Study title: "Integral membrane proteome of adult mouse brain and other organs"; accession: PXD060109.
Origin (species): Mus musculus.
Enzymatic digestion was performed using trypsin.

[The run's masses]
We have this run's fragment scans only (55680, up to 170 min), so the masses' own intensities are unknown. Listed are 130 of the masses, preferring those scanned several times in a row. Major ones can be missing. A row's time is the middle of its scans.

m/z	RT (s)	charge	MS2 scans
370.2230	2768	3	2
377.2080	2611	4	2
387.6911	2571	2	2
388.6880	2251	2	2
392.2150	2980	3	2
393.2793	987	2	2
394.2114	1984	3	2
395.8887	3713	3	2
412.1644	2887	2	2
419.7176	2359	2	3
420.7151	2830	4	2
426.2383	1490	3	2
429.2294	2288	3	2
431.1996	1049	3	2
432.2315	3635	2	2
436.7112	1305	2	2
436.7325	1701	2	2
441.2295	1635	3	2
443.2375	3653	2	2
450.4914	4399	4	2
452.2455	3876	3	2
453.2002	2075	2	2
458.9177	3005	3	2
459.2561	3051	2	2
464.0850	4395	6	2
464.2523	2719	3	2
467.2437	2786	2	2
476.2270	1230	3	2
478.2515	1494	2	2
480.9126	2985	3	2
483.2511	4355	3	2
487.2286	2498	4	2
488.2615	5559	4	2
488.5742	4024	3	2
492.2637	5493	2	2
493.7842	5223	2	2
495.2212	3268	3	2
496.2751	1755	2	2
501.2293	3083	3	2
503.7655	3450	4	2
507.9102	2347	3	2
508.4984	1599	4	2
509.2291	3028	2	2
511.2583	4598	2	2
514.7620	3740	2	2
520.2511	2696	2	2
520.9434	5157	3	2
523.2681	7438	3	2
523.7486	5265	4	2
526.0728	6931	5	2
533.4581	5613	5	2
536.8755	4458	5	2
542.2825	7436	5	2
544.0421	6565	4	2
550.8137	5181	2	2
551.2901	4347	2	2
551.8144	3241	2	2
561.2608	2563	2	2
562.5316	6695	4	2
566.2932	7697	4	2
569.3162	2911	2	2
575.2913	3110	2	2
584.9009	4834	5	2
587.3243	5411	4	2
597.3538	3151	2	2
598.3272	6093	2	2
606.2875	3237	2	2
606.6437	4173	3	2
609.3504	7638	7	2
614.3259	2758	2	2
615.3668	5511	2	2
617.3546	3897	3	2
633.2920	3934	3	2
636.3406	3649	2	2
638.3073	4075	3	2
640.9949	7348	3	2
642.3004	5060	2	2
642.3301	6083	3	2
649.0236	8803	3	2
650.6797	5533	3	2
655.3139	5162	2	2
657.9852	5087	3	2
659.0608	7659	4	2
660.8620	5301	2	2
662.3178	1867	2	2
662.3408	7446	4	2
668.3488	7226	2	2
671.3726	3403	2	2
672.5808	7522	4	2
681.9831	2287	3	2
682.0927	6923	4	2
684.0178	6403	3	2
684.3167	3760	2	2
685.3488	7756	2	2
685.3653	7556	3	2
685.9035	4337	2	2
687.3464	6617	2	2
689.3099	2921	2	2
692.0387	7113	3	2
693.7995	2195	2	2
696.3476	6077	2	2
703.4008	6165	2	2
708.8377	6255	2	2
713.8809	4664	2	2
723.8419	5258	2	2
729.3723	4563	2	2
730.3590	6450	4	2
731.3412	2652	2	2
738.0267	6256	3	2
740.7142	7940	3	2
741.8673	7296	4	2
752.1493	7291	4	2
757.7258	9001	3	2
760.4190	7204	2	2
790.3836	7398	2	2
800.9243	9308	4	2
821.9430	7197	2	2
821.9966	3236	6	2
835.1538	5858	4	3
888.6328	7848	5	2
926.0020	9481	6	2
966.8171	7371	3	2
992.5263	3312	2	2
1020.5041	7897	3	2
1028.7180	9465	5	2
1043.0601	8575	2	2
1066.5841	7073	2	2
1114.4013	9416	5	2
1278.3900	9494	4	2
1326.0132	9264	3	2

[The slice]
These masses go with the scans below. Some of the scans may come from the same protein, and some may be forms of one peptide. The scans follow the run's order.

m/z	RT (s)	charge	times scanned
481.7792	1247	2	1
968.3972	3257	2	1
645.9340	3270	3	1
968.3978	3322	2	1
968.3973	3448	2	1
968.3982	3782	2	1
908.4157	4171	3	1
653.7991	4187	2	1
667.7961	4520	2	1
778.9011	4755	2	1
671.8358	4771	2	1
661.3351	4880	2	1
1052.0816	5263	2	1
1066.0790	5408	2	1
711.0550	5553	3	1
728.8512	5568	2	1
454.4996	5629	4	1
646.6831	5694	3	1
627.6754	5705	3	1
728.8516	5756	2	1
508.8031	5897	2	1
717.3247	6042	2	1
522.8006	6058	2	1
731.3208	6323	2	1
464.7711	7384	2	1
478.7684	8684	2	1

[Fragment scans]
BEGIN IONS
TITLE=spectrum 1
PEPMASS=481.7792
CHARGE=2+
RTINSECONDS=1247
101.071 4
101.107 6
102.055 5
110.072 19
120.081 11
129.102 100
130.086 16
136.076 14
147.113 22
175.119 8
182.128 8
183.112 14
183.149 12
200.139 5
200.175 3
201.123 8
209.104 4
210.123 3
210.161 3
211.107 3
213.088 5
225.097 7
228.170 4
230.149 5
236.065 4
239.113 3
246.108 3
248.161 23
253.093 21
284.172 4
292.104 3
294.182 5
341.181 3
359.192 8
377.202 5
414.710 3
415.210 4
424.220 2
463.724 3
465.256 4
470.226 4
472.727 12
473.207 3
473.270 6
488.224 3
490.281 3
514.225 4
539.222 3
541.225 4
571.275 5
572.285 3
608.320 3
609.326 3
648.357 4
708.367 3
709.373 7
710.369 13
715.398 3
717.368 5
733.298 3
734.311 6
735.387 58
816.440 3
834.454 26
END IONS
Peptide call: KVSGTLETK
Confidence in the match: near certain
Not ruled out: none close
Peak identities: 147.113 (y1); 248.161 (y2); 377.202 (y3); 490.281 (y4); 648.357 (y6); 735.387 (y7); 834.454 (y8); 228.170 (b2); 473.270 (b5); 715.398 (b7); 816.440 (b8); 129.102 (y1-H2O); 130.086 (y1-NH3); 230.149 (y2-H2O); 359.192 (y3-H2O); 717.368 (y7-H2O); 210.161 (b2-H2O); 101.107 (a1); 200.175 (a2); 246.108 (SGT internal); 102.055 (Imm-E)

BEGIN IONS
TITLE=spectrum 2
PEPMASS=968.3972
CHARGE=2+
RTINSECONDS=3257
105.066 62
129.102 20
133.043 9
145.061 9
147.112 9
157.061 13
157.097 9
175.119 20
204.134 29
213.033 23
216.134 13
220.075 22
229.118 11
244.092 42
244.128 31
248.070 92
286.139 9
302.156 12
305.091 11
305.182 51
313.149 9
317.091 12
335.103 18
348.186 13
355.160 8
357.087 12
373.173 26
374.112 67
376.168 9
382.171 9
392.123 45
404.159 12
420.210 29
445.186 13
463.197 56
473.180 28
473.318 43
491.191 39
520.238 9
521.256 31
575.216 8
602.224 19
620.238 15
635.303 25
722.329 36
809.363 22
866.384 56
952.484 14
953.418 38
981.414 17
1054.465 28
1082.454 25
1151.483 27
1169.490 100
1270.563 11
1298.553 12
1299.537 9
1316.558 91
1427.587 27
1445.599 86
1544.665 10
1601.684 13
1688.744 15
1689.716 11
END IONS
Peptide call: SC(+57.02)SGVEFS(+27.99)TSGSSNTDTGK
Confidence in the match: toss-up
Not ruled out: SC(+57.02)SGVEFST(+27.99)SGSSNTDTGK, long shot; SC(+57.02)SGVEFSTS(+27.99)GSSNTDTGK, long shot
Peak identities for the leading candidate: 147.112 (y1); 204.134 (y2); 305.182 (y3); 420.210 (y4); 521.256 (y5); 635.303 (y6); 722.329 (y7); 809.363 (y8); 866.384 (y9); 953.418 (y10); 1054.465 (y11); 1169.490 (y12); 1316.558 (y13); 1445.599 (y14); 1544.665 (y15); 1601.684 (y16); 248.070 (b2); 335.103 (b3); 392.123 (b4); 491.191 (b5); 620.238 (b6); 129.102 (y1-H2O); 1151.483 (y12-H2O); 1298.553 (y13-H2O); 1299.537 (y13-NH3); 1427.587 (y14-H2O); 317.091 (b3-H2O); 374.112 (b4-H2O); 473.180 (b5-H2O); 602.224 (b6-H2O); 220.075 (a2); 463.197 (a5); 145.061 (SG internal); 157.097 (GV internal); 229.118 (VE internal); 244.128 (SGV internal); 286.139 (GVE internal); 305.091 (C(+57.02)SG internal); 373.173 (SGVE internal); 404.159 (C(+57.02)SGV internal); 133.043 (Imm-C(cam))

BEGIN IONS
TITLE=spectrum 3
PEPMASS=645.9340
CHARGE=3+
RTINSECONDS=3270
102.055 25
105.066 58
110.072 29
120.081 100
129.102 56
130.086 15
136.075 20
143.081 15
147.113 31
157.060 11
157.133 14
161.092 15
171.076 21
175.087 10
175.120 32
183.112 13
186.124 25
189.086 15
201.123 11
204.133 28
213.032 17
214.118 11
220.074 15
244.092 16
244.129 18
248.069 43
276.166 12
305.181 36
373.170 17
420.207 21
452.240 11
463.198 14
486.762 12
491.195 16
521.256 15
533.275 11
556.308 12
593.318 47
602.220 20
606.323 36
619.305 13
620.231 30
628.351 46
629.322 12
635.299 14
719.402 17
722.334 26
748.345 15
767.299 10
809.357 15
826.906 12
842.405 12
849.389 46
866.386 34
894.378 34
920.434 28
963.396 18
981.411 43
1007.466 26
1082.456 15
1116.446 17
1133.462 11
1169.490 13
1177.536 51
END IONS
Peptide call: SC(+57.02)SGVEFSTS(+27.99)GSSNTDTGK
Confidence in the match: likely
Not ruled out: SC(+57.02)SGVEFSTSGS(+27.99)SNTDTGK, long shot
Peak identities for the leading candidate: 147.113 (y1); 204.133 (y2); 305.181 (y3); 420.207 (y4); 521.256 (y5); 635.299 (y6); 722.334 (y7); 809.357 (y8); 866.386 (y9); 981.411 (y10); 1082.456 (y11); 1169.490 (y12); 248.069 (b2); 491.195 (b5); 620.231 (b6); 767.299 (b7); 129.102 (y1-H2O); 130.086 (y1-NH3); 186.124 (y2-H2O); 963.396 (y10-H2O); 602.220 (b6-H2O); 220.074 (a2); 463.198 (a5); 244.129 (SGV internal); 373.170 (SGVE internal); 102.055 (Imm-E); 120.081 (Imm-F)

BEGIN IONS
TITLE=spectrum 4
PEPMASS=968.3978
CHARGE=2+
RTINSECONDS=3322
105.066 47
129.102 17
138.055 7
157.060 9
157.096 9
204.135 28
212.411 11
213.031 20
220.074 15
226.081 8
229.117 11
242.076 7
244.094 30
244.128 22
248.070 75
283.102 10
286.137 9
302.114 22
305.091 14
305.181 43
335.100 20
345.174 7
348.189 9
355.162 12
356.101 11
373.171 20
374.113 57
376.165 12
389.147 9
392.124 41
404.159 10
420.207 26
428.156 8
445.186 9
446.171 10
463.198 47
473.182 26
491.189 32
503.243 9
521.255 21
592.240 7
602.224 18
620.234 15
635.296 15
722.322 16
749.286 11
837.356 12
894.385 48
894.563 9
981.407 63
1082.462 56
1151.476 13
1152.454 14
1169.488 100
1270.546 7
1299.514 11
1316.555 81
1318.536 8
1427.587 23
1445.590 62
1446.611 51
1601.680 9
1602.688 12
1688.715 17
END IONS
Peptide call: SC(+57.02)SGVEFSTSGS(+27.99)SNTDTGK
Confidence in the match: likely
Not ruled out: SC(+57.02)SGVEFSTSGSS(+27.99)NTDTGK, long shot
Peak identities for the leading candidate: 204.135 (y2); 305.181 (y3); 420.207 (y4); 521.255 (y5); 635.296 (y6); 722.322 (y7); 837.356 (y8); 894.385 (y9); 981.407 (y10); 1082.462 (y11); 1169.488 (y12); 1316.555 (y13); 1445.590 (y14); 1601.680 (y16); 1688.715 (y17); 248.070 (b2); 335.100 (b3); 392.124 (b4); 491.189 (b5); 620.234 (b6); 129.102 (y1-H2O); 503.243 (y5-H2O); 1151.476 (y12-H2O); 1152.454 (y12-NH3); 1299.514 (y13-NH3); 1427.587 (y14-H2O); 374.113 (b4-H2O); 473.182 (b5-H2O); 602.224 (b6-H2O); 749.286 (b7-H2O); 220.074 (a2); 463.198 (a5); 592.240 (a6); 157.096 (GV internal); 229.117 (VE internal); 244.128 (SGV internal); 286.137 (GVE internal); 305.091 (C(+57.02)SG internal); 373.171 (SGVE internal); 404.159 (C(+57.02)SGV internal); 1602.688 (y16 isotope)

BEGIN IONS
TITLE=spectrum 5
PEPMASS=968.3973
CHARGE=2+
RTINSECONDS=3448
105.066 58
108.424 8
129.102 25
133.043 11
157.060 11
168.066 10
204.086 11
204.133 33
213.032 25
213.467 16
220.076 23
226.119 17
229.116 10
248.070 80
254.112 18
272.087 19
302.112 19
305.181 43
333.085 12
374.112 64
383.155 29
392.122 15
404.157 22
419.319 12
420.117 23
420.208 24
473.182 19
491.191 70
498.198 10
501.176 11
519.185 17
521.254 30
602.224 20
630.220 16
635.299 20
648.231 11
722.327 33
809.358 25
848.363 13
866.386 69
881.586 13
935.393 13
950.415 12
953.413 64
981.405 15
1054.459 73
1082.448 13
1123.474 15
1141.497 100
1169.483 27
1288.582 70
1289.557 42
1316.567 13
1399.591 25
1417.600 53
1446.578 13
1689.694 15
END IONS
Peptide call: SC(+57.02)S(+27.99)GVEFSTSGSSNTDTGK
Confidence in the match: toss-up
Not ruled out: none close
Peak identities: 204.133 (y2); 305.181 (y3); 420.208 (y4); 521.254 (y5); 635.299 (y6); 722.327 (y7); 809.358 (y8); 866.386 (y9); 953.413 (y10); 1054.459 (y11); 1141.497 (y12); 1417.600 (y14); 248.070 (b2); 420.117 (b4); 519.185 (b5); 648.231 (b6); 129.102 (y1-H2O); 848.363 (y9-H2O); 935.393 (y10-H2O); 1123.474 (y12-H2O); 1399.591 (y14-H2O); 501.176 (b5-H2O); 630.220 (b6-H2O); 220.076 (a2); 392.122 (a4); 491.191 (a5); 229.116 (VE internal); 333.085 (C(+57.02)S(+27.99)G internal); 133.043 (Imm-C(cam))

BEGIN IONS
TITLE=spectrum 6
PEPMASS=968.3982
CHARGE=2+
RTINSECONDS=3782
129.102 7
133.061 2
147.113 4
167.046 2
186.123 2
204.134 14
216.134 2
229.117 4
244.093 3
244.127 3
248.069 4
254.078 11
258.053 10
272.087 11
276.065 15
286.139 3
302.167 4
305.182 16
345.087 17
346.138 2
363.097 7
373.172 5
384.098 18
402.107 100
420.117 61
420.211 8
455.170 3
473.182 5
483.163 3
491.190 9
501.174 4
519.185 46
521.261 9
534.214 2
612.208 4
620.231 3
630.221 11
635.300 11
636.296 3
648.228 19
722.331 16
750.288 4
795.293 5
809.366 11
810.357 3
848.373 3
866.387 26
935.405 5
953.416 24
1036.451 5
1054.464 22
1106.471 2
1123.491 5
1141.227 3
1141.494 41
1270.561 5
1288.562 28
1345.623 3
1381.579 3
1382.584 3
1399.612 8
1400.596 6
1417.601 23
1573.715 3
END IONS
Peptide call: (+27.99)-SC(+57.02)SGVEFSTSGSSNTDTGK
Confidence in the match: very likely
Not ruled out: none close
Peak identities: 147.113 (y1); 204.134 (y2); 305.182 (y3); 420.211 (y4); 521.261 (y5); 635.300 (y6); 722.331 (y7); 809.366 (y8); 866.387 (y9); 953.416 (y10); 1054.464 (y11); 1141.494 (y12); 1288.562 (y13); 1417.601 (y14); 1573.715 (y16); 276.065 (b2); 363.097 (b3); 420.117 (b4); 519.185 (b5); 648.228 (b6); 795.293 (b7); 129.102 (y1-H2O); 186.123 (y2-H2O); 848.373 (y9-H2O); 935.405 (y10-H2O); 1036.451 (y11-H2O); 1123.491 (y12-H2O); 1270.561 (y13-H2O); 1399.612 (y14-H2O); 1400.596 (y14-NH3); 258.053 (b2-H2O); 345.087 (b3-H2O); 402.107 (b4-H2O); 501.174 (b5-H2O); 630.221 (b6-H2O); 248.069 (a2); 491.190 (a5); 620.231 (a6); 229.117 (VE internal); 244.127 (SGV internal); 286.139 (GVE internal); 346.138 (GSSN internal); 373.172 (SGVE internal)

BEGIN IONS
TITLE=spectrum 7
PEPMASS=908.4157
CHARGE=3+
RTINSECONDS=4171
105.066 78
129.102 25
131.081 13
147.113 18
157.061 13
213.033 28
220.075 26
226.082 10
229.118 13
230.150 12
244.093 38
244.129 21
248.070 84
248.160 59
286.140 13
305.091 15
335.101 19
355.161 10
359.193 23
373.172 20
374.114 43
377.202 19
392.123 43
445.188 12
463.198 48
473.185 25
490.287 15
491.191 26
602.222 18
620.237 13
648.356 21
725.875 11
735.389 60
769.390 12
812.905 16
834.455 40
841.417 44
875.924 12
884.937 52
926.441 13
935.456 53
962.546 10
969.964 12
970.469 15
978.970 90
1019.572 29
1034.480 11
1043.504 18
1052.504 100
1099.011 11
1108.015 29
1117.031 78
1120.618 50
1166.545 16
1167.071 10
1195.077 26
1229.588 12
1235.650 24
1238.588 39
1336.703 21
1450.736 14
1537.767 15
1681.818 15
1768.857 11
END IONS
Against scan 1, the neutral mass is about 1760.68 Da heavier. The peaks in common include that scan's y1, y2, y3, y4, y6, y7 and y8.
Peptide call: SC(+57.02)SGVEFSTSGSSNTDTGKVSGTLETK
Confidence in the match: near certain
Not ruled out: none close
Peak identities: 147.113 (y1); 248.160 (y2); 377.202 (y3); 490.287 (y4); 648.356 (y6); 735.389 (y7); 834.455 (y8); 962.546 (y9); 1019.572 (y10); 1120.618 (y11); 1235.650 (y12); 1336.703 (y13); 1450.736 (y14); 725.875 (y14 2+); 1537.767 (y15); 769.390 (y15 2+); 812.905 (y16 2+); 1681.818 (y17); 841.417 (y17 2+); 1768.857 (y18); 884.937 (y18 2+); 935.456 (y19 2+); 978.970 (y20 2+); 1052.504 (y21 2+); 1117.031 (y22 2+); 1195.077 (y24 2+); 1238.588 (y25 2+); 248.070 (b2); 335.101 (b3); 392.123 (b4); 491.191 (b5); 620.237 (b6); 129.102 (y1-H2O); 230.150 (y2-H2O); 359.193 (y3-H2O); 875.924 (y18-H2O 2+); 926.441 (y19-H2O 2+); 969.964 (y20-H2O 2+); 1043.504 (y21-H2O 2+); 1108.015 (y22-H2O 2+); 1229.588 (y25-H2O 2+); 374.114 (b4-H2O); 473.185 (b5-H2O); 602.222 (b6-H2O); 220.075 (a2); 463.198 (a5); 229.118 (VE internal); 244.129 (SGV internal); 286.140 (GVE internal); 305.091 (C(+57.02)SG internal); 373.172 (SGVE internal); 970.469 (y20-H2O 2+ isotope)

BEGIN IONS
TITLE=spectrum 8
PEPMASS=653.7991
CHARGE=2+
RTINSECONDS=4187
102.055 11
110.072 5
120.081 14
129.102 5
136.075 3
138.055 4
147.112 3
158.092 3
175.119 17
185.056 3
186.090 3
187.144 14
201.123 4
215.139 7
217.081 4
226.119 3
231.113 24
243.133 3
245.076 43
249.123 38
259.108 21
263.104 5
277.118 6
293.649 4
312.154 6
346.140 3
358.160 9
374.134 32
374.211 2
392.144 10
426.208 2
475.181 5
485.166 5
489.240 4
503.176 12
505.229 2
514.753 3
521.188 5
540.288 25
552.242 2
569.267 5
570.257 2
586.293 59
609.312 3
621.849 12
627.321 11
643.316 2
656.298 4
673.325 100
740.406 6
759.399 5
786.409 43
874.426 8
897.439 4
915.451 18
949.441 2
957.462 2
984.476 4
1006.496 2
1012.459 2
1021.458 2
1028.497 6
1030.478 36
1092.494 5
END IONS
Peptide call: EDFEPSVEQAR
Confidence in the match: near certain
Not ruled out: none close
Peak identities: 175.119 (y1); 374.211 (y3); 786.409 (y7); 915.451 (y8); 245.076 (b2); 392.144 (b3); 521.188 (b4); 158.092 (y1-NH3); 897.439 (y8-H2O); 374.134 (b3-H2O); 503.176 (b4-H2O); 102.055 (a1); 217.081 (a2); 120.081 (Imm-F)

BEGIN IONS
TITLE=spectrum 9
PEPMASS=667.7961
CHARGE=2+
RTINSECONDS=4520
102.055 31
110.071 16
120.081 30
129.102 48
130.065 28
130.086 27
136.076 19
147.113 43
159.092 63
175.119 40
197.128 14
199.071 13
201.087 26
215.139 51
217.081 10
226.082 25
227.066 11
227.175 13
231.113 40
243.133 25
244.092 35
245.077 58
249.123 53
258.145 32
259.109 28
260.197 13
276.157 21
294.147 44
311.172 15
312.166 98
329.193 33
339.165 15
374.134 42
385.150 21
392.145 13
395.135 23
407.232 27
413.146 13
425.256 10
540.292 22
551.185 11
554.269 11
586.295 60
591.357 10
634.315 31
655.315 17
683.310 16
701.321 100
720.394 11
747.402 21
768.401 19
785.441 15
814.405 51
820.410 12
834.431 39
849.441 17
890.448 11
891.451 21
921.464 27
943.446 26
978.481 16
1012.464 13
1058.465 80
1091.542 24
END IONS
Peptide call: EDFEPS(+27.99)VEQAR
Confidence in the match: long shot
Not ruled out: none close
Peak identities: 175.119 (y1); 814.405 (y7); 943.446 (y8); 245.077 (b2); 392.145 (b3); 227.066 (b2-H2O); 374.134 (b3-H2O); 102.055 (a1); 217.081 (a2); 120.081 (Imm-F)

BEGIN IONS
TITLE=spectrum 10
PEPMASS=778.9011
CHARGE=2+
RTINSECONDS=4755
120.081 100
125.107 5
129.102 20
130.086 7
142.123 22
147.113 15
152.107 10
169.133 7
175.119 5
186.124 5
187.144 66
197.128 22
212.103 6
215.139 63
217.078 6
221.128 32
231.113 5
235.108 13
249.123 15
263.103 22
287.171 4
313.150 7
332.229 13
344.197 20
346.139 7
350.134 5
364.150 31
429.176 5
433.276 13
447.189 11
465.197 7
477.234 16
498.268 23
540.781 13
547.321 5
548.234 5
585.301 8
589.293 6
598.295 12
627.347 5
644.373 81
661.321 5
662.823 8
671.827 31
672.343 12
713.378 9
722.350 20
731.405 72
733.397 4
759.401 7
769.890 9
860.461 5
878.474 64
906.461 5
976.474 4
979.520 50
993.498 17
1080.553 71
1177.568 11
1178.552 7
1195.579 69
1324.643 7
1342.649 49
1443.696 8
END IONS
Peptide call: LTFDTTFSPNTGKK
Confidence in the match: near certain
Not ruled out: none close
Peak identities: 147.113 (y1); 332.229 (y3); 433.276 (y4); 547.321 (y5); 644.373 (y6); 731.405 (y7); 878.474 (y8); 979.520 (y9); 1080.553 (y10); 540.781 (y10 2+); 1195.579 (y11); 598.295 (y11 2+); 1342.649 (y12); 671.827 (y12 2+); 1443.696 (y13); 722.350 (y13 2+); 215.139 (b2); 477.234 (b4); 129.102 (y1-H2O); 130.086 (y1-NH3); 627.347 (y6-NH3); 860.461 (y8-H2O); 1177.568 (y11-H2O); 1178.552 (y11-NH3); 589.293 (y11-H2O 2+); 1324.643 (y12-H2O); 662.823 (y12-H2O 2+); 197.128 (b2-H2O); 344.197 (b3-H2O); 661.321 (b6-H2O); 187.144 (a2); 769.890 (precursor-H2O 2+); 186.124 (GK internal); 212.103 (PN internal); 221.128 (TF-CO internal); 231.113 (TF-H2O internal); 235.108 (FS internal); 249.123 (TF internal); 263.103 (FD internal); 287.171 (TGK internal); 313.150 (PNT internal); 346.139 (TFD-H2O internal); 364.150 (TFD internal); 465.197 (TFDT internal); 498.268 (PNTGK internal); 120.081 (Imm-F)

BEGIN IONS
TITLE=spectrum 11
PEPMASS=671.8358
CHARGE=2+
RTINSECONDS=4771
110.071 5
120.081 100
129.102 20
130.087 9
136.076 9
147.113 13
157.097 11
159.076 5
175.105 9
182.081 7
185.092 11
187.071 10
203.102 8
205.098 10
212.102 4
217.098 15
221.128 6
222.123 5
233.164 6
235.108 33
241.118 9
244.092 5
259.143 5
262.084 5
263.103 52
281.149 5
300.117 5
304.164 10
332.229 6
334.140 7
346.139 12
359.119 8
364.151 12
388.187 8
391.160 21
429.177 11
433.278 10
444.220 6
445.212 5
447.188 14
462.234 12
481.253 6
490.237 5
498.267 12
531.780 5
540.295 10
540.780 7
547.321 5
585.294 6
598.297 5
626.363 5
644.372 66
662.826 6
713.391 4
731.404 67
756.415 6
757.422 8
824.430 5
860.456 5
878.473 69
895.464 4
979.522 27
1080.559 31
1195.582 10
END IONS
Compared with scan 10, the neutral mass is about 214.13 Da lighter. The peaks in common include that scan's y4, y5, y6, y7, y8, y9, y10 and y11 2+. Moved by the same mass: that scan's b4 to 263.103 (b2 here).
Peptide call: FDTTFSPNTGKK
Confidence in the match: near certain
Not ruled out: none close
Peak identities: 147.113 (y1); 332.229 (y3); 433.278 (y4); 547.321 (y5); 644.372 (y6); 731.404 (y7); 878.473 (y8); 979.522 (y9); 1080.559 (y10); 598.297 (y11 2+); 263.103 (b2); 364.151 (b3); 129.102 (y1-H2O); 130.087 (y1-NH3); 626.363 (y6-H2O); 713.391 (y7-H2O); 860.456 (y8-H2O); 481.253 (y9-H2O 2+); 531.780 (y10-H2O 2+); 346.139 (b3-H2O); 447.188 (b4-H2O); 235.108 (a2); 662.826 (precursor-H2O 2+); 157.097 (SP-CO internal); 159.076 (TG internal); 185.092 (SP internal); 203.102 (TT internal); 212.102 (PN internal); 498.267 (PNTGK internal); 120.081 (Imm-F)

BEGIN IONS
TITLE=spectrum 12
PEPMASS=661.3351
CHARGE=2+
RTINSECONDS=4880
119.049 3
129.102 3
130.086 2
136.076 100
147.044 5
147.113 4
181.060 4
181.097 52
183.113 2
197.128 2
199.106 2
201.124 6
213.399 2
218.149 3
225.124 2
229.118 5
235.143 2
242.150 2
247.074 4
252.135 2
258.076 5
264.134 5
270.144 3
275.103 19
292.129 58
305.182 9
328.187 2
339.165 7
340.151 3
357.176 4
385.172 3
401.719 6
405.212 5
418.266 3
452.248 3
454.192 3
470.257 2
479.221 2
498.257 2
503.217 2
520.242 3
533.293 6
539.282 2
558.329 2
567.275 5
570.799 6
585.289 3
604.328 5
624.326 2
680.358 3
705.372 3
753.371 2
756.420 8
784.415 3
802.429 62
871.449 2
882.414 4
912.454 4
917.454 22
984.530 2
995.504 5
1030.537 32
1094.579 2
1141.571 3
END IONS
Peptide call: YQLDPTAS(+27.99)ISAK
Confidence in the match: very likely
Not ruled out: none close
Peak identities: 147.113 (y1); 218.149 (y2); 305.182 (y3); 418.266 (y4); 533.293 (y5); 604.328 (y6); 705.372 (y7); 802.429 (y8); 401.719 (y8 2+); 917.454 (y9); 1030.537 (y10); 292.129 (b2); 405.212 (b3); 520.242 (b4); 129.102 (y1-H2O); 130.086 (y1-NH3); 201.124 (y2-NH3); 784.415 (y8-H2O); 1141.571 (y11-NH3); 570.799 (y11-H2O 2+); 275.103 (b2-NH3); 503.217 (b4-NH3); 264.134 (a2); 181.097 (PT-H2O internal); 199.106 (PT internal); 229.118 (LD internal); 242.150 (QL internal); 252.135 (PTA-H2O internal); 270.144 (PTA internal); 357.176 (QLD internal); 385.172 (DPTA internal); 498.257 (PTAS(+27.99)I internal); 585.289 (PTAS(+27.99)IS internal); 136.076 (Imm-Y)

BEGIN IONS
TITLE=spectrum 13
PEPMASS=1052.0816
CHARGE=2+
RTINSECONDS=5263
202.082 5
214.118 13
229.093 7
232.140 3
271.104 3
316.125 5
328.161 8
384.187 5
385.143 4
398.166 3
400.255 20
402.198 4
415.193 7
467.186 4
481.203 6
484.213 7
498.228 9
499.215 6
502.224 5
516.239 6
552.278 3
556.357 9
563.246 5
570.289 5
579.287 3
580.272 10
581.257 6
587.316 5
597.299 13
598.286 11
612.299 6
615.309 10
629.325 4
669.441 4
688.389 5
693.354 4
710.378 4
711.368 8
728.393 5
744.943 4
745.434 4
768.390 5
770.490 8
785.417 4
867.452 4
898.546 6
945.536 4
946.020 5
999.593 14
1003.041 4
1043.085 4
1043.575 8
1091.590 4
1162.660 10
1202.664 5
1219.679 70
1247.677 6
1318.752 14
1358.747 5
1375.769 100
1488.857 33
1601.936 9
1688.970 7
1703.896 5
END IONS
Peptide call: VNNSSLIGVGYTQTLRPGVK
Confidence in the match: near certain
Not ruled out: none close
Peak identities: 400.255 (y4); 556.357 (y5); 669.441 (y6); 770.490 (y7); 898.546 (y8); 999.593 (y9); 1162.660 (y10); 1219.679 (y11); 1318.752 (y12); 1375.769 (y13); 688.389 (y13 2+); 1488.857 (y14); 1601.936 (y15); 1688.970 (y16); 214.118 (b2); 328.161 (b3); 415.193 (b4); 502.224 (b5); 615.309 (b6); 728.393 (b7); 785.417 (b8); 1703.896 (b16); 1202.664 (y11-NH3); 1358.747 (y13-NH3); 398.166 (b4-NH3); 484.213 (b5-H2O); 597.299 (b6-H2O); 598.286 (b6-NH3); 710.378 (b7-H2O); 711.368 (b7-NH3); 768.390 (b8-NH3); 867.452 (b9-NH3); 587.316 (a6); 1043.085 (precursor-H2O 2+); 1043.575 (precursor-NH3 2+); 202.082 (NS internal); 229.093 (NN internal); 316.125 (NNS internal); 402.198 (NSSL internal)

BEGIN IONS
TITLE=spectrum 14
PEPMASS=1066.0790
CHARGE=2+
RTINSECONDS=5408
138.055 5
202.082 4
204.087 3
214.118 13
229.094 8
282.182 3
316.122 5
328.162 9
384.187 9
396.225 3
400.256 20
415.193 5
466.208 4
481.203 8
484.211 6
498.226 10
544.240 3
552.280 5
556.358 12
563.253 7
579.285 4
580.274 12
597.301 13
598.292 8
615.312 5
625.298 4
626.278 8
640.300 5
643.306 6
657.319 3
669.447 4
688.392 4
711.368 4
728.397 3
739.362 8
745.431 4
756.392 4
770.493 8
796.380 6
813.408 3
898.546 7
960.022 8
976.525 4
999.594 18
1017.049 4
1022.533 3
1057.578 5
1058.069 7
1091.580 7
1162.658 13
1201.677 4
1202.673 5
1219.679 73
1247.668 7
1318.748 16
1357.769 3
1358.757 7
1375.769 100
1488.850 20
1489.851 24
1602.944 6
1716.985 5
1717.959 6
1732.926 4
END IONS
Against scan 13, this peptide measures about 27.99 Da heavier. Shared peaks include scan 13's y8, y9, y10, y11, y12, y13, y13 2+ and y14. Moved by the same mass: that scan's b6 to 643.306, b7 to 756.392, b8 to 813.408, y16 to 1716.985.
Peptide call: VNNSS(+27.99)LIGVGYTQTLRPGVK
Confidence in the match: likely
Not ruled out: none close
Peak identities: 400.256 (y4); 556.358 (y5); 669.447 (y6); 770.493 (y7); 898.546 (y8); 999.594 (y9); 1162.658 (y10); 1219.679 (y11); 1318.748 (y12); 1375.769 (y13); 688.392 (y13 2+); 1488.850 (y14); 1716.985 (y16); 214.118 (b2); 328.162 (b3); 415.193 (b4); 643.306 (b6); 756.392 (b7); 813.408 (b8); 1201.677 (y11-H2O); 1357.769 (y13-H2O); 1358.757 (y13-NH3); 625.298 (b6-H2O); 626.278 (b6-NH3); 739.362 (b7-NH3); 796.380 (b8-NH3); 615.312 (a6); 728.397 (a7); 1057.578 (precursor-NH3 2+); 202.082 (NS internal); 229.094 (NN internal); 1202.673 (y11-H2O isotope); 1489.851 (y14 isotope)

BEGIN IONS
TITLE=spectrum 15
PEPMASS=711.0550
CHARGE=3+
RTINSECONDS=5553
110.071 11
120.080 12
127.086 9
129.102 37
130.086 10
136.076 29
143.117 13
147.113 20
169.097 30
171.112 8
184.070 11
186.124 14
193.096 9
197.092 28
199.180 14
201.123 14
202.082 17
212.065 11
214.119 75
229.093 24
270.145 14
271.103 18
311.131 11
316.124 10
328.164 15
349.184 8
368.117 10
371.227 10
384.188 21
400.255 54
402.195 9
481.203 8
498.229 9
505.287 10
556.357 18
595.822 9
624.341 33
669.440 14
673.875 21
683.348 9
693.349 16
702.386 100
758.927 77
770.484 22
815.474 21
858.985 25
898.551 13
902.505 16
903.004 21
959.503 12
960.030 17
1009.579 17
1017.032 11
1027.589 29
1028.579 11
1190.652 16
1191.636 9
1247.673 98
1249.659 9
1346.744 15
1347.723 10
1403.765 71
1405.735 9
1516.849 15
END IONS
Compared with scan 13, this peptide measures about 27.99 Da heavier. The peaks in common include scan 13's b2, b3, y4, y5, y6, y7 and y8. Shifted by that mass: that scan's y9 to 1027.589, y10 to 1190.652, y11 to 1247.673, y12 to 1346.744, y13 to 1403.765.
Peptide call: VNNSSLIGVGYT(+27.99)QTLRPGVK
Confidence in the match: very likely
Not ruled out: none close
Peak identities: 147.113 (y1); 400.255 (y4); 556.357 (y5); 669.440 (y6); 770.484 (y7); 898.551 (y8); 1027.589 (y9); 1190.652 (y10); 1247.673 (y11); 624.341 (y11 2+); 1346.744 (y12); 673.875 (y12 2+); 1403.765 (y13); 702.386 (y13 2+); 1516.849 (y14); 758.927 (y14 2+); 815.474 (y15 2+); 858.985 (y16 2+); 902.505 (y17 2+); 214.119 (b2); 328.164 (b3); 129.102 (y1-H2O); 130.086 (y1-NH3); 1009.579 (y9-H2O); 197.092 (b2-NH3); 186.124 (a2); 143.117 (IG-CO internal); 171.112 (IG internal); 184.070 (NS-H2O internal); 201.123 (SL internal); 202.082 (NS internal); 229.093 (NN internal); 316.124 (NNS internal); 371.227 (SLIG internal); 136.076 (Imm-Y); 903.004 (y17 2+ isotope)

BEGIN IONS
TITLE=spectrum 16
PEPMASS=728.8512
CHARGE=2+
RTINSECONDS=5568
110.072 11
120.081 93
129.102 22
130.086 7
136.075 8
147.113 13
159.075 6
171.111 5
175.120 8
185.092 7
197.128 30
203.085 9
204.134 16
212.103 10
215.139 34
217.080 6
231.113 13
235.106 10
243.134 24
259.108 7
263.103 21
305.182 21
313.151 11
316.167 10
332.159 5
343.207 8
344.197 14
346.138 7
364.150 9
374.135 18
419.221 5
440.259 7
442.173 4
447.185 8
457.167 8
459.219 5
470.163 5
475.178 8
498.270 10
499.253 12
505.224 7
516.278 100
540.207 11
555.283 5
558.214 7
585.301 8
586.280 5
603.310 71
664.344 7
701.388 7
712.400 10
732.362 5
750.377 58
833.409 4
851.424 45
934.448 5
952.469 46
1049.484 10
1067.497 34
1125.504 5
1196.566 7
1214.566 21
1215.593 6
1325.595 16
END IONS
Peptide call: (+27.99)-LTFDTTFSPNTGK
Confidence in the match: likely
Not ruled out: LT(+27.99)FDTTFSPNTGK, long shot
Peak identities for the leading candidate: 147.113 (y1); 204.134 (y2); 305.182 (y3); 419.221 (y4); 516.278 (y5); 603.310 (y6); 750.377 (y7); 851.424 (y8); 952.469 (y9); 1067.497 (y10); 1214.566 (y11); 243.134 (b2); 505.224 (b4); 129.102 (y1-H2O); 130.086 (y1-NH3); 498.270 (y5-H2O); 499.253 (y5-NH3); 585.301 (y6-H2O); 586.280 (y6-NH3); 732.362 (y7-H2O); 833.409 (y8-H2O); 1049.484 (y10-H2O); 1196.566 (y11-H2O); 215.139 (a2); 159.075 (TG internal); 185.092 (SP internal); 212.103 (PN internal); 217.080 (DT internal); 235.106 (FS internal); 263.103 (FD internal); 313.151 (PNT internal); 332.159 (FSP internal); 346.138 (TFD-H2O internal); 364.150 (TFD internal); 120.081 (Imm-F)

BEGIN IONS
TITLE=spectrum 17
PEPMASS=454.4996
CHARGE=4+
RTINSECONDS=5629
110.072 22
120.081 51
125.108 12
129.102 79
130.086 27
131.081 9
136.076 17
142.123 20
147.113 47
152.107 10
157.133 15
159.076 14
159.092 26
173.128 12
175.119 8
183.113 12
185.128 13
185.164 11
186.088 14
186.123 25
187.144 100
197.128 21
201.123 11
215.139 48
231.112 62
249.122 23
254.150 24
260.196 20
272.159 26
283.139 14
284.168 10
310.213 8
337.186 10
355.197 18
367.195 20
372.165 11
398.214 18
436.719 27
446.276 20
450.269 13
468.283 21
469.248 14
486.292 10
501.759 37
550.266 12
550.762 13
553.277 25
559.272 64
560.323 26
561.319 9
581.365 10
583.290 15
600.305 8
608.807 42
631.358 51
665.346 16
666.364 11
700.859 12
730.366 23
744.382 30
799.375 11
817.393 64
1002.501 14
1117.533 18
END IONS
Peptide call: LTLSALVDGKSFNAGGHK
Confidence in the match: near certain
Not ruled out: none close
Peak identities: 147.113 (y1); 284.168 (y2); 398.214 (y4); 469.248 (y5); 583.290 (y6); 730.366 (y7); 817.393 (y8); 1002.501 (y10); 501.759 (y10 2+); 1117.533 (y11); 559.272 (y11 2+); 608.807 (y12 2+); 665.346 (y13 2+); 700.859 (y14 2+); 744.382 (y15 2+); 215.139 (b2); 486.292 (b5); 129.102 (y1-H2O); 130.086 (y1-NH3); 799.375 (y8-H2O); 550.266 (y11-H2O 2+); 550.762 (y11-NH3 2+); 197.128 (b2-H2O); 310.213 (b3-H2O); 468.283 (b5-H2O); 581.365 (b6-H2O); 187.144 (a2); 131.081 (SA-CO internal); 157.133 (AL-CO internal); 159.076 (SA internal); 173.128 (LS-CO internal); 183.113 (LS-H2O internal); 185.128 (AL internal); 186.088 (NA internal); 186.123 (GK internal); 201.123 (LS internal); 254.150 (LSA-H2O internal); 272.159 (LSA internal); 110.072 (Imm-H); 120.081 (Imm-F)

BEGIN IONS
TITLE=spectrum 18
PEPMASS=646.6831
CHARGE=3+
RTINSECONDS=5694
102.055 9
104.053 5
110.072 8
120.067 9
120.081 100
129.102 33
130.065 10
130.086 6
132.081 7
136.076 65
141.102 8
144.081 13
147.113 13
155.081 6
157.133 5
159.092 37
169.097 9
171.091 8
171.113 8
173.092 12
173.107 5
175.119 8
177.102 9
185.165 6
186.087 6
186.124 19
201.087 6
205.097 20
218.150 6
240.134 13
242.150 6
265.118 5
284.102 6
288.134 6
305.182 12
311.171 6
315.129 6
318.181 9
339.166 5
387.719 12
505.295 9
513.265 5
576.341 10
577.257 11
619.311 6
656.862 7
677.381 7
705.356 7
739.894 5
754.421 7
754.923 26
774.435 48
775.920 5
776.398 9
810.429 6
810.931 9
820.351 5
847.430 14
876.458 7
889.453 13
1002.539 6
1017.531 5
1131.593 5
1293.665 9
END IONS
Compared with scan 12, this peptide measures about 616.37 Da heavier. The peaks in common include that scan's y1, y2 and y3.
Peptide call: FGIAAK(+57.02)YQLDPTASISAK
Confidence in the match: very likely
Not ruled out: none close
Peak identities: 147.113 (y1); 218.150 (y2); 305.182 (y3); 505.295 (y5); 677.381 (y7); 774.435 (y8); 387.719 (y8 2+); 889.453 (y9); 1002.539 (y10); 1293.665 (y12); 739.894 (y13 2+); 810.931 (y15 2+); 205.097 (b2); 318.181 (b3); 129.102 (y1-H2O); 130.086 (y1-NH3); 177.102 (a2); 155.081 (TA-H2O internal); 171.113 (GI internal); 173.092 (TA internal); 242.150 (QL internal); 120.081 (Imm-F); 136.076 (Imm-Y)

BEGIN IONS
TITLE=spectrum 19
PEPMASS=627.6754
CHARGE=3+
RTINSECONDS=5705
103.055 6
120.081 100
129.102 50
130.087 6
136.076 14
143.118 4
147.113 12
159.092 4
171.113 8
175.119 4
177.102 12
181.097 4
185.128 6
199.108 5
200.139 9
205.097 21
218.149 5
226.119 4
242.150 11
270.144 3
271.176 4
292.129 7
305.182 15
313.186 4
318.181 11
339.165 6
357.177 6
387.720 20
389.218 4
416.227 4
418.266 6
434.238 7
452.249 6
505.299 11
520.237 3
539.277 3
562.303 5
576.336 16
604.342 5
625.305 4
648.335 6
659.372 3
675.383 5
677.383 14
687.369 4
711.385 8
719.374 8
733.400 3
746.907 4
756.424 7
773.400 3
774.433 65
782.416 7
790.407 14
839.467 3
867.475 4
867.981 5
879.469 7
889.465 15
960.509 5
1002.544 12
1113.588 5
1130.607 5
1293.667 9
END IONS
Compared with scan 18, this peptide measures about 57.02 Da lighter. The peaks in common include scan 18's y3, y5, y7, y8, y8 2+, y9, y10 and y12. Shifted by that mass, divided by the ion's charge: that scan's y13 2+ to 711.385, y15 2+ to 782.416.
Peptide call: FGIAAKYQLDPTASISAK
Confidence in the match: near certain
Not ruled out: none close
Peak identities: 147.113 (y1); 218.149 (y2); 305.182 (y3); 418.266 (y4); 505.299 (y5); 576.336 (y6); 677.383 (y7); 774.433 (y8); 387.720 (y8 2+); 889.465 (y9); 1002.544 (y10); 1130.607 (y11); 1293.667 (y12); 711.385 (y13 2+); 746.907 (y14 2+); 782.416 (y15 2+); 867.475 (y17 2+); 205.097 (b2); 318.181 (b3); 389.218 (b4); 879.469 (b8); 129.102 (y1-H2O); 130.087 (y1-NH3); 200.139 (y2-H2O); 659.372 (y7-H2O); 756.424 (y8-H2O); 1113.588 (y11-NH3); 733.400 (b7-H2O); 177.102 (a2); 143.118 (GI-CO internal); 171.113 (GI internal); 181.097 (PT-H2O internal); 185.128 (IA internal); 199.108 (PT internal); 242.150 (QL internal); 270.144 (PTA internal); 271.176 (AAK internal); 292.129 (YQ internal); 313.186 (GIAA internal); 357.177 (QLD internal); 434.238 (AAKY internal); 520.237 (YQLD internal); 120.081 (Imm-F); 136.076 (Imm-Y); 867.981 (y17 2+ isotope)

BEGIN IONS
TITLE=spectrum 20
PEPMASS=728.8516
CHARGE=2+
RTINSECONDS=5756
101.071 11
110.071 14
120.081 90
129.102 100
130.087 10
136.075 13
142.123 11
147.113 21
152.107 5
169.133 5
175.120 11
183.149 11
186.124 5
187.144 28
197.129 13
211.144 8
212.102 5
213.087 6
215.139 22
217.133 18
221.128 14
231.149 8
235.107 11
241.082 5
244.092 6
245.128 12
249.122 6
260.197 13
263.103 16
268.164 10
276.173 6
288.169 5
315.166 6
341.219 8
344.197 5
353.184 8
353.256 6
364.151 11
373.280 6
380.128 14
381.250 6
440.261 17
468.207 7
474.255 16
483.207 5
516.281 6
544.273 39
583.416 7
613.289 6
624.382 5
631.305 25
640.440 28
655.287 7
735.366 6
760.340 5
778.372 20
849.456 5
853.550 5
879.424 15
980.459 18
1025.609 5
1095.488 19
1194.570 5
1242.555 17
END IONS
Compared with scan 10, the neutral mass is about 100.10 Da lighter. The peaks in common include that scan's b2 and y1. Moved by the same mass: that scan's y6 to 544.273 (y5 here), y7 to 631.305 (y6 here), y8 to 778.372 (y7 here), y9 to 879.424 (y8 here), y10 to 980.459 (y9 here).
Peptide call: LTFDTTFSPNT(+27.99)GK
Confidence in the match: very likely
Not ruled out: none close
Peak identities: 147.113 (y1); 544.273 (y5); 631.305 (y6); 778.372 (y7); 879.424 (y8); 980.459 (y9); 1095.488 (y10); 1242.555 (y11); 215.139 (b2); 129.102 (y1-H2O); 130.087 (y1-NH3); 186.124 (y2-H2O); 315.166 (y3-H2O); 613.289 (y6-H2O); 197.129 (b2-H2O); 344.197 (b3-H2O); 187.144 (a2); 212.102 (PN internal); 221.128 (TF-CO internal); 235.107 (FS internal); 244.092 (NT(+27.99) internal); 249.122 (TF internal); 263.103 (FD internal); 364.151 (TFD internal); 120.081 (Imm-F)

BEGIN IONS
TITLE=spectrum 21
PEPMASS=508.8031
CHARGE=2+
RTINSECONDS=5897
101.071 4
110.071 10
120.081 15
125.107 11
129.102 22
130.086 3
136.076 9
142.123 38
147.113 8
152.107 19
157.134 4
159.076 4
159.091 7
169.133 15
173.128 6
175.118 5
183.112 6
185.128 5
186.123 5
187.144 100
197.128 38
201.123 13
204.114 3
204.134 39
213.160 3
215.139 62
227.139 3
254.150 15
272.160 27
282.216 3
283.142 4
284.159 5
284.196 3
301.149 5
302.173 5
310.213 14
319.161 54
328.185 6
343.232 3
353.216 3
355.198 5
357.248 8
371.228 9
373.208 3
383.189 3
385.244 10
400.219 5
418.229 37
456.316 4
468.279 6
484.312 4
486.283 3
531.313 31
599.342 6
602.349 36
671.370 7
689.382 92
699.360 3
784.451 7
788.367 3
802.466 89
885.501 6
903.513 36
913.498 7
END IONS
Compared with scan 17, the neutral mass is about 798.38 Da lighter. Recurring here: that scan's b2 and y1. Shifted by that mass: scan 17's y11 to 319.161 (y3 here).
Peptide call: LTLSALVDGK
Confidence in the match: near certain
Not ruled out: none close
Peak identities: 147.113 (y1); 204.134 (y2); 319.161 (y3); 418.229 (y4); 531.313 (y5); 602.349 (y6); 689.382 (y7); 802.466 (y8); 903.513 (y9); 215.139 (b2); 129.102 (y1-H2O); 130.086 (y1-NH3); 186.123 (y2-H2O); 301.149 (y3-H2O); 400.219 (y4-H2O); 671.370 (y7-H2O); 784.451 (y8-H2O); 885.501 (y9-H2O); 197.128 (b2-H2O); 310.213 (b3-H2O); 468.279 (b5-H2O); 187.144 (a2); 157.134 (AL-CO internal); 159.076 (SA internal); 173.128 (LS-CO internal); 183.112 (LS-H2O internal); 185.128 (AL internal); 201.123 (LS internal); 213.160 (LV internal); 254.150 (LSA-H2O internal); 272.160 (LSA internal); 284.159 (TLS-H2O internal); 284.196 (ALV internal); 302.173 (TLS internal); 328.185 (LVD internal); 371.228 (SALV internal); 373.208 (TLSA internal); 385.244 (LSAL internal)

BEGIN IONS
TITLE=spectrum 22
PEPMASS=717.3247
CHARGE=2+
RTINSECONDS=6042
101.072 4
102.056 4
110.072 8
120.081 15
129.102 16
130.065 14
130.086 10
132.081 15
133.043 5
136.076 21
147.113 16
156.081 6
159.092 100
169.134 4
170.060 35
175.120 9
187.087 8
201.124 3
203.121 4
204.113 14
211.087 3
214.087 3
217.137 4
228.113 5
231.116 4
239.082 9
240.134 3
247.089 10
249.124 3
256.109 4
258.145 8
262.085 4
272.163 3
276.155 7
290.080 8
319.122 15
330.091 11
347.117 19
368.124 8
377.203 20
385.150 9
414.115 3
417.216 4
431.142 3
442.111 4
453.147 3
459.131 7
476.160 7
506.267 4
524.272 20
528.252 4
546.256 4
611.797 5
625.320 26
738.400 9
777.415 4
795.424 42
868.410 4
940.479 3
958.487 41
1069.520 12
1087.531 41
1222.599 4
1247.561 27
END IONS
Peptide call: WC(+57.02)EYGLTFTEK
Confidence in the match: near certain
Not ruled out: none close
Peak identities: 147.113 (y1); 276.155 (y2); 377.203 (y3); 524.272 (y4); 625.320 (y5); 738.400 (y6); 795.424 (y7); 958.487 (y8); 1087.531 (y9); 1247.561 (y10); 347.117 (b2); 476.160 (b3); 129.102 (y1-H2O); 130.086 (y1-NH3); 258.145 (y2-H2O); 777.415 (y7-H2O); 940.479 (y8-H2O); 1069.520 (y9-H2O); 319.122 (a2); 249.124 (TF internal); 262.085 (C(+57.02)E-CO internal); 290.080 (C(+57.02)E internal); 453.147 (C(+57.02)EY internal); 102.056 (Imm-E); 120.081 (Imm-F); 133.043 (Imm-C(cam)); 136.076 (Imm-Y); 159.092 (Imm-W)

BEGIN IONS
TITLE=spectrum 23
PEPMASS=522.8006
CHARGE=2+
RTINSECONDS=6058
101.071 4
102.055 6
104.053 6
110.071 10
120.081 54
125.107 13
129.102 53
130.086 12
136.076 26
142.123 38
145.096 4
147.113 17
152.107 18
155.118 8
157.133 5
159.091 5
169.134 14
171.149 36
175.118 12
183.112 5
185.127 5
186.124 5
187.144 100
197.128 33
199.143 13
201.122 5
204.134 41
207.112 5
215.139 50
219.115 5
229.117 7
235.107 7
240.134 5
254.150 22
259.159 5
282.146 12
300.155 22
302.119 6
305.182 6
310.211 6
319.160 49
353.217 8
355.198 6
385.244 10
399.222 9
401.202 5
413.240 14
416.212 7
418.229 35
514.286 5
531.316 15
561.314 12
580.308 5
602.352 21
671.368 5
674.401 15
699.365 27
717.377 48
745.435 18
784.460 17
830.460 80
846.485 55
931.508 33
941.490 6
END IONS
Compared with scan 21, this peptide measures about 28.00 Da heavier. Recurring here: scan 21's b2, y1, y2, y3, y4, y5 and y6. Shifted by that mass: scan 21's y7 to 717.377, y8 to 830.460, y9 to 931.508.
Peptide call: LTLS(+27.99)ALVDGK
Confidence in the match: very likely
Not ruled out: none close
Peak identities: 147.113 (y1); 204.134 (y2); 319.160 (y3); 418.229 (y4); 531.316 (y5); 602.352 (y6); 717.377 (y7); 830.460 (y8); 931.508 (y9); 215.139 (b2); 514.286 (b5); 129.102 (y1-H2O); 130.086 (y1-NH3); 186.124 (y2-H2O); 401.202 (y4-NH3); 699.365 (y7-H2O); 197.128 (b2-H2O); 310.211 (b3-H2O); 187.144 (a2); 157.133 (AL-CO internal); 185.127 (AL internal); 201.122 (LS(+27.99)-CO internal); 229.117 (LS(+27.99) internal); 282.146 (LS(+27.99)A-H2O internal); 300.155 (LS(+27.99)A internal); 399.222 (S(+27.99)ALV internal); 413.240 (LS(+27.99)AL internal)

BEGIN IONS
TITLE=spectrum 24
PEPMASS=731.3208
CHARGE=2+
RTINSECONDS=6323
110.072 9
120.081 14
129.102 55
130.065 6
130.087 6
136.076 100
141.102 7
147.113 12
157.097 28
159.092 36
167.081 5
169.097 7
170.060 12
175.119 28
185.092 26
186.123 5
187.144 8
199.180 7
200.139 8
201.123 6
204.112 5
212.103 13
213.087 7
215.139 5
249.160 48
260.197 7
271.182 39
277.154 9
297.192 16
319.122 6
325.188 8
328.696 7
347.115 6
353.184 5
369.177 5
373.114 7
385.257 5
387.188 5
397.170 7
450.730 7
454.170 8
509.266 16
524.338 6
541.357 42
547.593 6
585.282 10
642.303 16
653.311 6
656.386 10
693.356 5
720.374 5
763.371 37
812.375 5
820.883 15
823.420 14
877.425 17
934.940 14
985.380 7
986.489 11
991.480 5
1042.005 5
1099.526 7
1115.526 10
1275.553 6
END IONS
Relative to scan 22, this peptide measures about 27.99 Da heavier. Shared peaks include that scan's b2 and y1. Shifted by that mass: that scan's y5 to 653.311, y7 to 823.420, y8 to 986.489, y9 to 1115.526, y10 to 1275.553.
Peptide call: WC(+57.02)EYGLTFT(+27.99)EK
Confidence in the match: toss-up
Not ruled out: WC(+57.02)EYGLT(+27.99)FTEK, long shot
Peak identities for the leading candidate: 147.113 (y1); 653.311 (y5); 823.420 (y7); 986.489 (y8); 1115.526 (y9); 1275.553 (y10); 347.115 (b2); 129.102 (y1-H2O); 130.087 (y1-NH3); 387.188 (y3-H2O); 319.122 (a2); 120.081 (Imm-F); 136.076 (Imm-Y); 159.092 (Imm-W)

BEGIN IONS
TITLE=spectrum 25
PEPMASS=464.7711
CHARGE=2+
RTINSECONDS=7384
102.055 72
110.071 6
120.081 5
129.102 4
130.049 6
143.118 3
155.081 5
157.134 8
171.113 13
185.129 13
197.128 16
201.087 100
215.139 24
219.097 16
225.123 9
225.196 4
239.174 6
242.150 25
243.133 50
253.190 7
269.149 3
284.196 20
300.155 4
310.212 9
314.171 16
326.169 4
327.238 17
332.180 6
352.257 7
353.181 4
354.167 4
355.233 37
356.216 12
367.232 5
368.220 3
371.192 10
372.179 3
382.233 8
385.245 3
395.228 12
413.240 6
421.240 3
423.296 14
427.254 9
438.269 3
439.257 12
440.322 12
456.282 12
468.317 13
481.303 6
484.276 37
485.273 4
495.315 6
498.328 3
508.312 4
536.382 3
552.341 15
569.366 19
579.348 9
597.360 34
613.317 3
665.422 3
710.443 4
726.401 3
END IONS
Peptide call: LGLALELEA
Confidence in the match: near certain
Not ruled out: none close
Peak identities: 219.097 (y2); 332.180 (y3); 171.113 (b2); 284.196 (b3); 355.233 (b4); 468.317 (b5); 597.360 (b6); 710.443 (b7); 201.087 (y2-H2O); 314.171 (y3-H2O); 579.348 (b6-H2O); 143.118 (a2); 327.238 (a4); 440.322 (a5); 569.366 (a6); 242.150 (GLA internal); 354.167 (ELE-H2O internal); 356.216 (LEL internal); 372.179 (ELE internal); 427.254 (LALE internal); 102.055 (Imm-E)

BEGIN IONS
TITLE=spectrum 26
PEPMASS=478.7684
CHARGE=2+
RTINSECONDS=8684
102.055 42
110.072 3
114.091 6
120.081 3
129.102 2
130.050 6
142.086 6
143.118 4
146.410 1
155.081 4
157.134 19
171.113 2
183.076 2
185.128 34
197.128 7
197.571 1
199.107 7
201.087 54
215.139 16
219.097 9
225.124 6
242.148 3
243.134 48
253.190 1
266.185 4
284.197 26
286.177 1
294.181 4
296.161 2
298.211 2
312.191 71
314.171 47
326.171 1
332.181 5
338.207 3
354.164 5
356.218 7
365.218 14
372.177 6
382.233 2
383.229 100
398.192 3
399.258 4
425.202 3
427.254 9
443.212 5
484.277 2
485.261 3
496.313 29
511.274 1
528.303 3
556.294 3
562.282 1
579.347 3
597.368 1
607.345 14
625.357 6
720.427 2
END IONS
Compared with scan 25, this peptide measures about 27.99 Da heavier. Shared peaks include that scan's y2 and y3. Shifted by that mass: that scan's b2 to 199.107, b3 to 312.191, b4 to 383.229, b5 to 496.313, b6 to 625.357.
Peptide call: (+27.99)-LGLALELEA
Confidence in the match: very likely
Not ruled out: none close
Peak identities: 219.097 (y2); 332.181 (y3); 142.086 (b1); 199.107 (b2); 312.191 (b3); 383.229 (b4); 496.313 (b5); 625.357 (b6); 201.087 (y2-H2O); 314.171 (y3-H2O); 443.212 (y4-H2O); 556.294 (y5-H2O); 294.181 (b3-H2O); 365.218 (b4-H2O); 607.345 (b6-H2O); 720.427 (b7-H2O); 114.091 (a1); 171.113 (a2); 284.197 (a3); 157.134 (LA-CO internal); 185.128 (LA internal); 215.139 (LE-CO internal); 225.124 (LE-H2O internal); 242.148 (GLA internal); 243.134 (LE internal); 298.211 (LAL internal); 338.207 (LEL-H2O internal); 354.164 (ELE-H2O internal); 356.218 (LEL internal); 372.177 (ELE internal); 427.254 (LALE internal); 485.261 (LELE internal); 102.055 (Imm-E)

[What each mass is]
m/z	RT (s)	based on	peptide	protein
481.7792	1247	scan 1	KVSGTLETK	Vdac2
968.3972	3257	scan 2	SC(+57.02)SGVEFS(+27.99)TSGSSNTDTGK (site uncertain)	Vdac2
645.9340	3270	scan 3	SC(+57.02)SGVEFSTS(+27.99)GSSNTDTGK (site uncertain)	Vdac2
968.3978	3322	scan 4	SC(+57.02)SGVEFSTSGS(+27.99)SNTDTGK (site uncertain)	Vdac2
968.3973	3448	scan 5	SC(+57.02)S(+27.99)GVEFSTSGSSNTDTGK (only a guess)	Vdac2, if the peptide is right
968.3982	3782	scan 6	(+27.99)-SC(+57.02)SGVEFSTSGSSNTDTGK	Vdac2
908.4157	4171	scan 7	SC(+57.02)SGVEFSTSGSSNTDTGKVSGTLETK	Vdac2
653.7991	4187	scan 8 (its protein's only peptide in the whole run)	EDFEPSVEQAR	Rad52 (rests on one peptide)
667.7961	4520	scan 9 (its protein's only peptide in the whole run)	EDFEPS(+27.99)VEQAR (only a guess)	Rad52, if the peptide is right (rests on one peptide)
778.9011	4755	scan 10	LTFDTTFSPNTGKK	Vdac2
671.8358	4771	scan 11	FDTTFSPNTGKK	Vdac2
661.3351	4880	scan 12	YQLDPTAS(+27.99)ISAK	Vdac2
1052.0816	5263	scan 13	VNNSSLIGVGYTQTLRPGVK	Vdac2
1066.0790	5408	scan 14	VNNSS(+27.99)LIGVGYTQTLRPGVK (uncertain)	Vdac2, if the peptide is right
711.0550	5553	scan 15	VNNSSLIGVGYT(+27.99)QTLRPGVK	Vdac2
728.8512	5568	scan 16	(+27.99)-LTFDTTFSPNTGK (site uncertain)	Vdac2
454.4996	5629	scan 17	LTLSALVDGKSFNAGGHK	Vdac2
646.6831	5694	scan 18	FGIAAK(+57.02)YQLDPTASISAK	Vdac2
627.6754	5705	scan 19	FGIAAKYQLDPTASISAK	Vdac2
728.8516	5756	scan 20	LTFDTTFSPNT(+27.99)GK	Vdac2
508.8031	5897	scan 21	LTLSALVDGK	Vdac2
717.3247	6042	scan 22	WC(+57.02)EYGLTFTEK	Vdac2
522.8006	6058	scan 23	LTLS(+27.99)ALVDGK	Vdac2
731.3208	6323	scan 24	WC(+57.02)EYGLTFT(+27.99)EK (uncertain)	Vdac2, if the peptide is right
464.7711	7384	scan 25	LGLALELEA	Vdac2
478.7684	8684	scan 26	(+27.99)-LGLALELEA	Vdac2

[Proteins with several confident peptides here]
- Scans 1, 2, 3, 4, 6, 7, 10, 11, 12, 13, 15, 16, 17, 18, 19, 20, 21, 22, 23, 25 and 26: 13 peptides of Non-selective voltage-gated ion channel VDAC2 (Vdac2, Q60930). These scans cover residues 47-73, 76-86, 109-122 and 231-295 of its 295 residues. Scans 5, 14 and 24 may belong here too.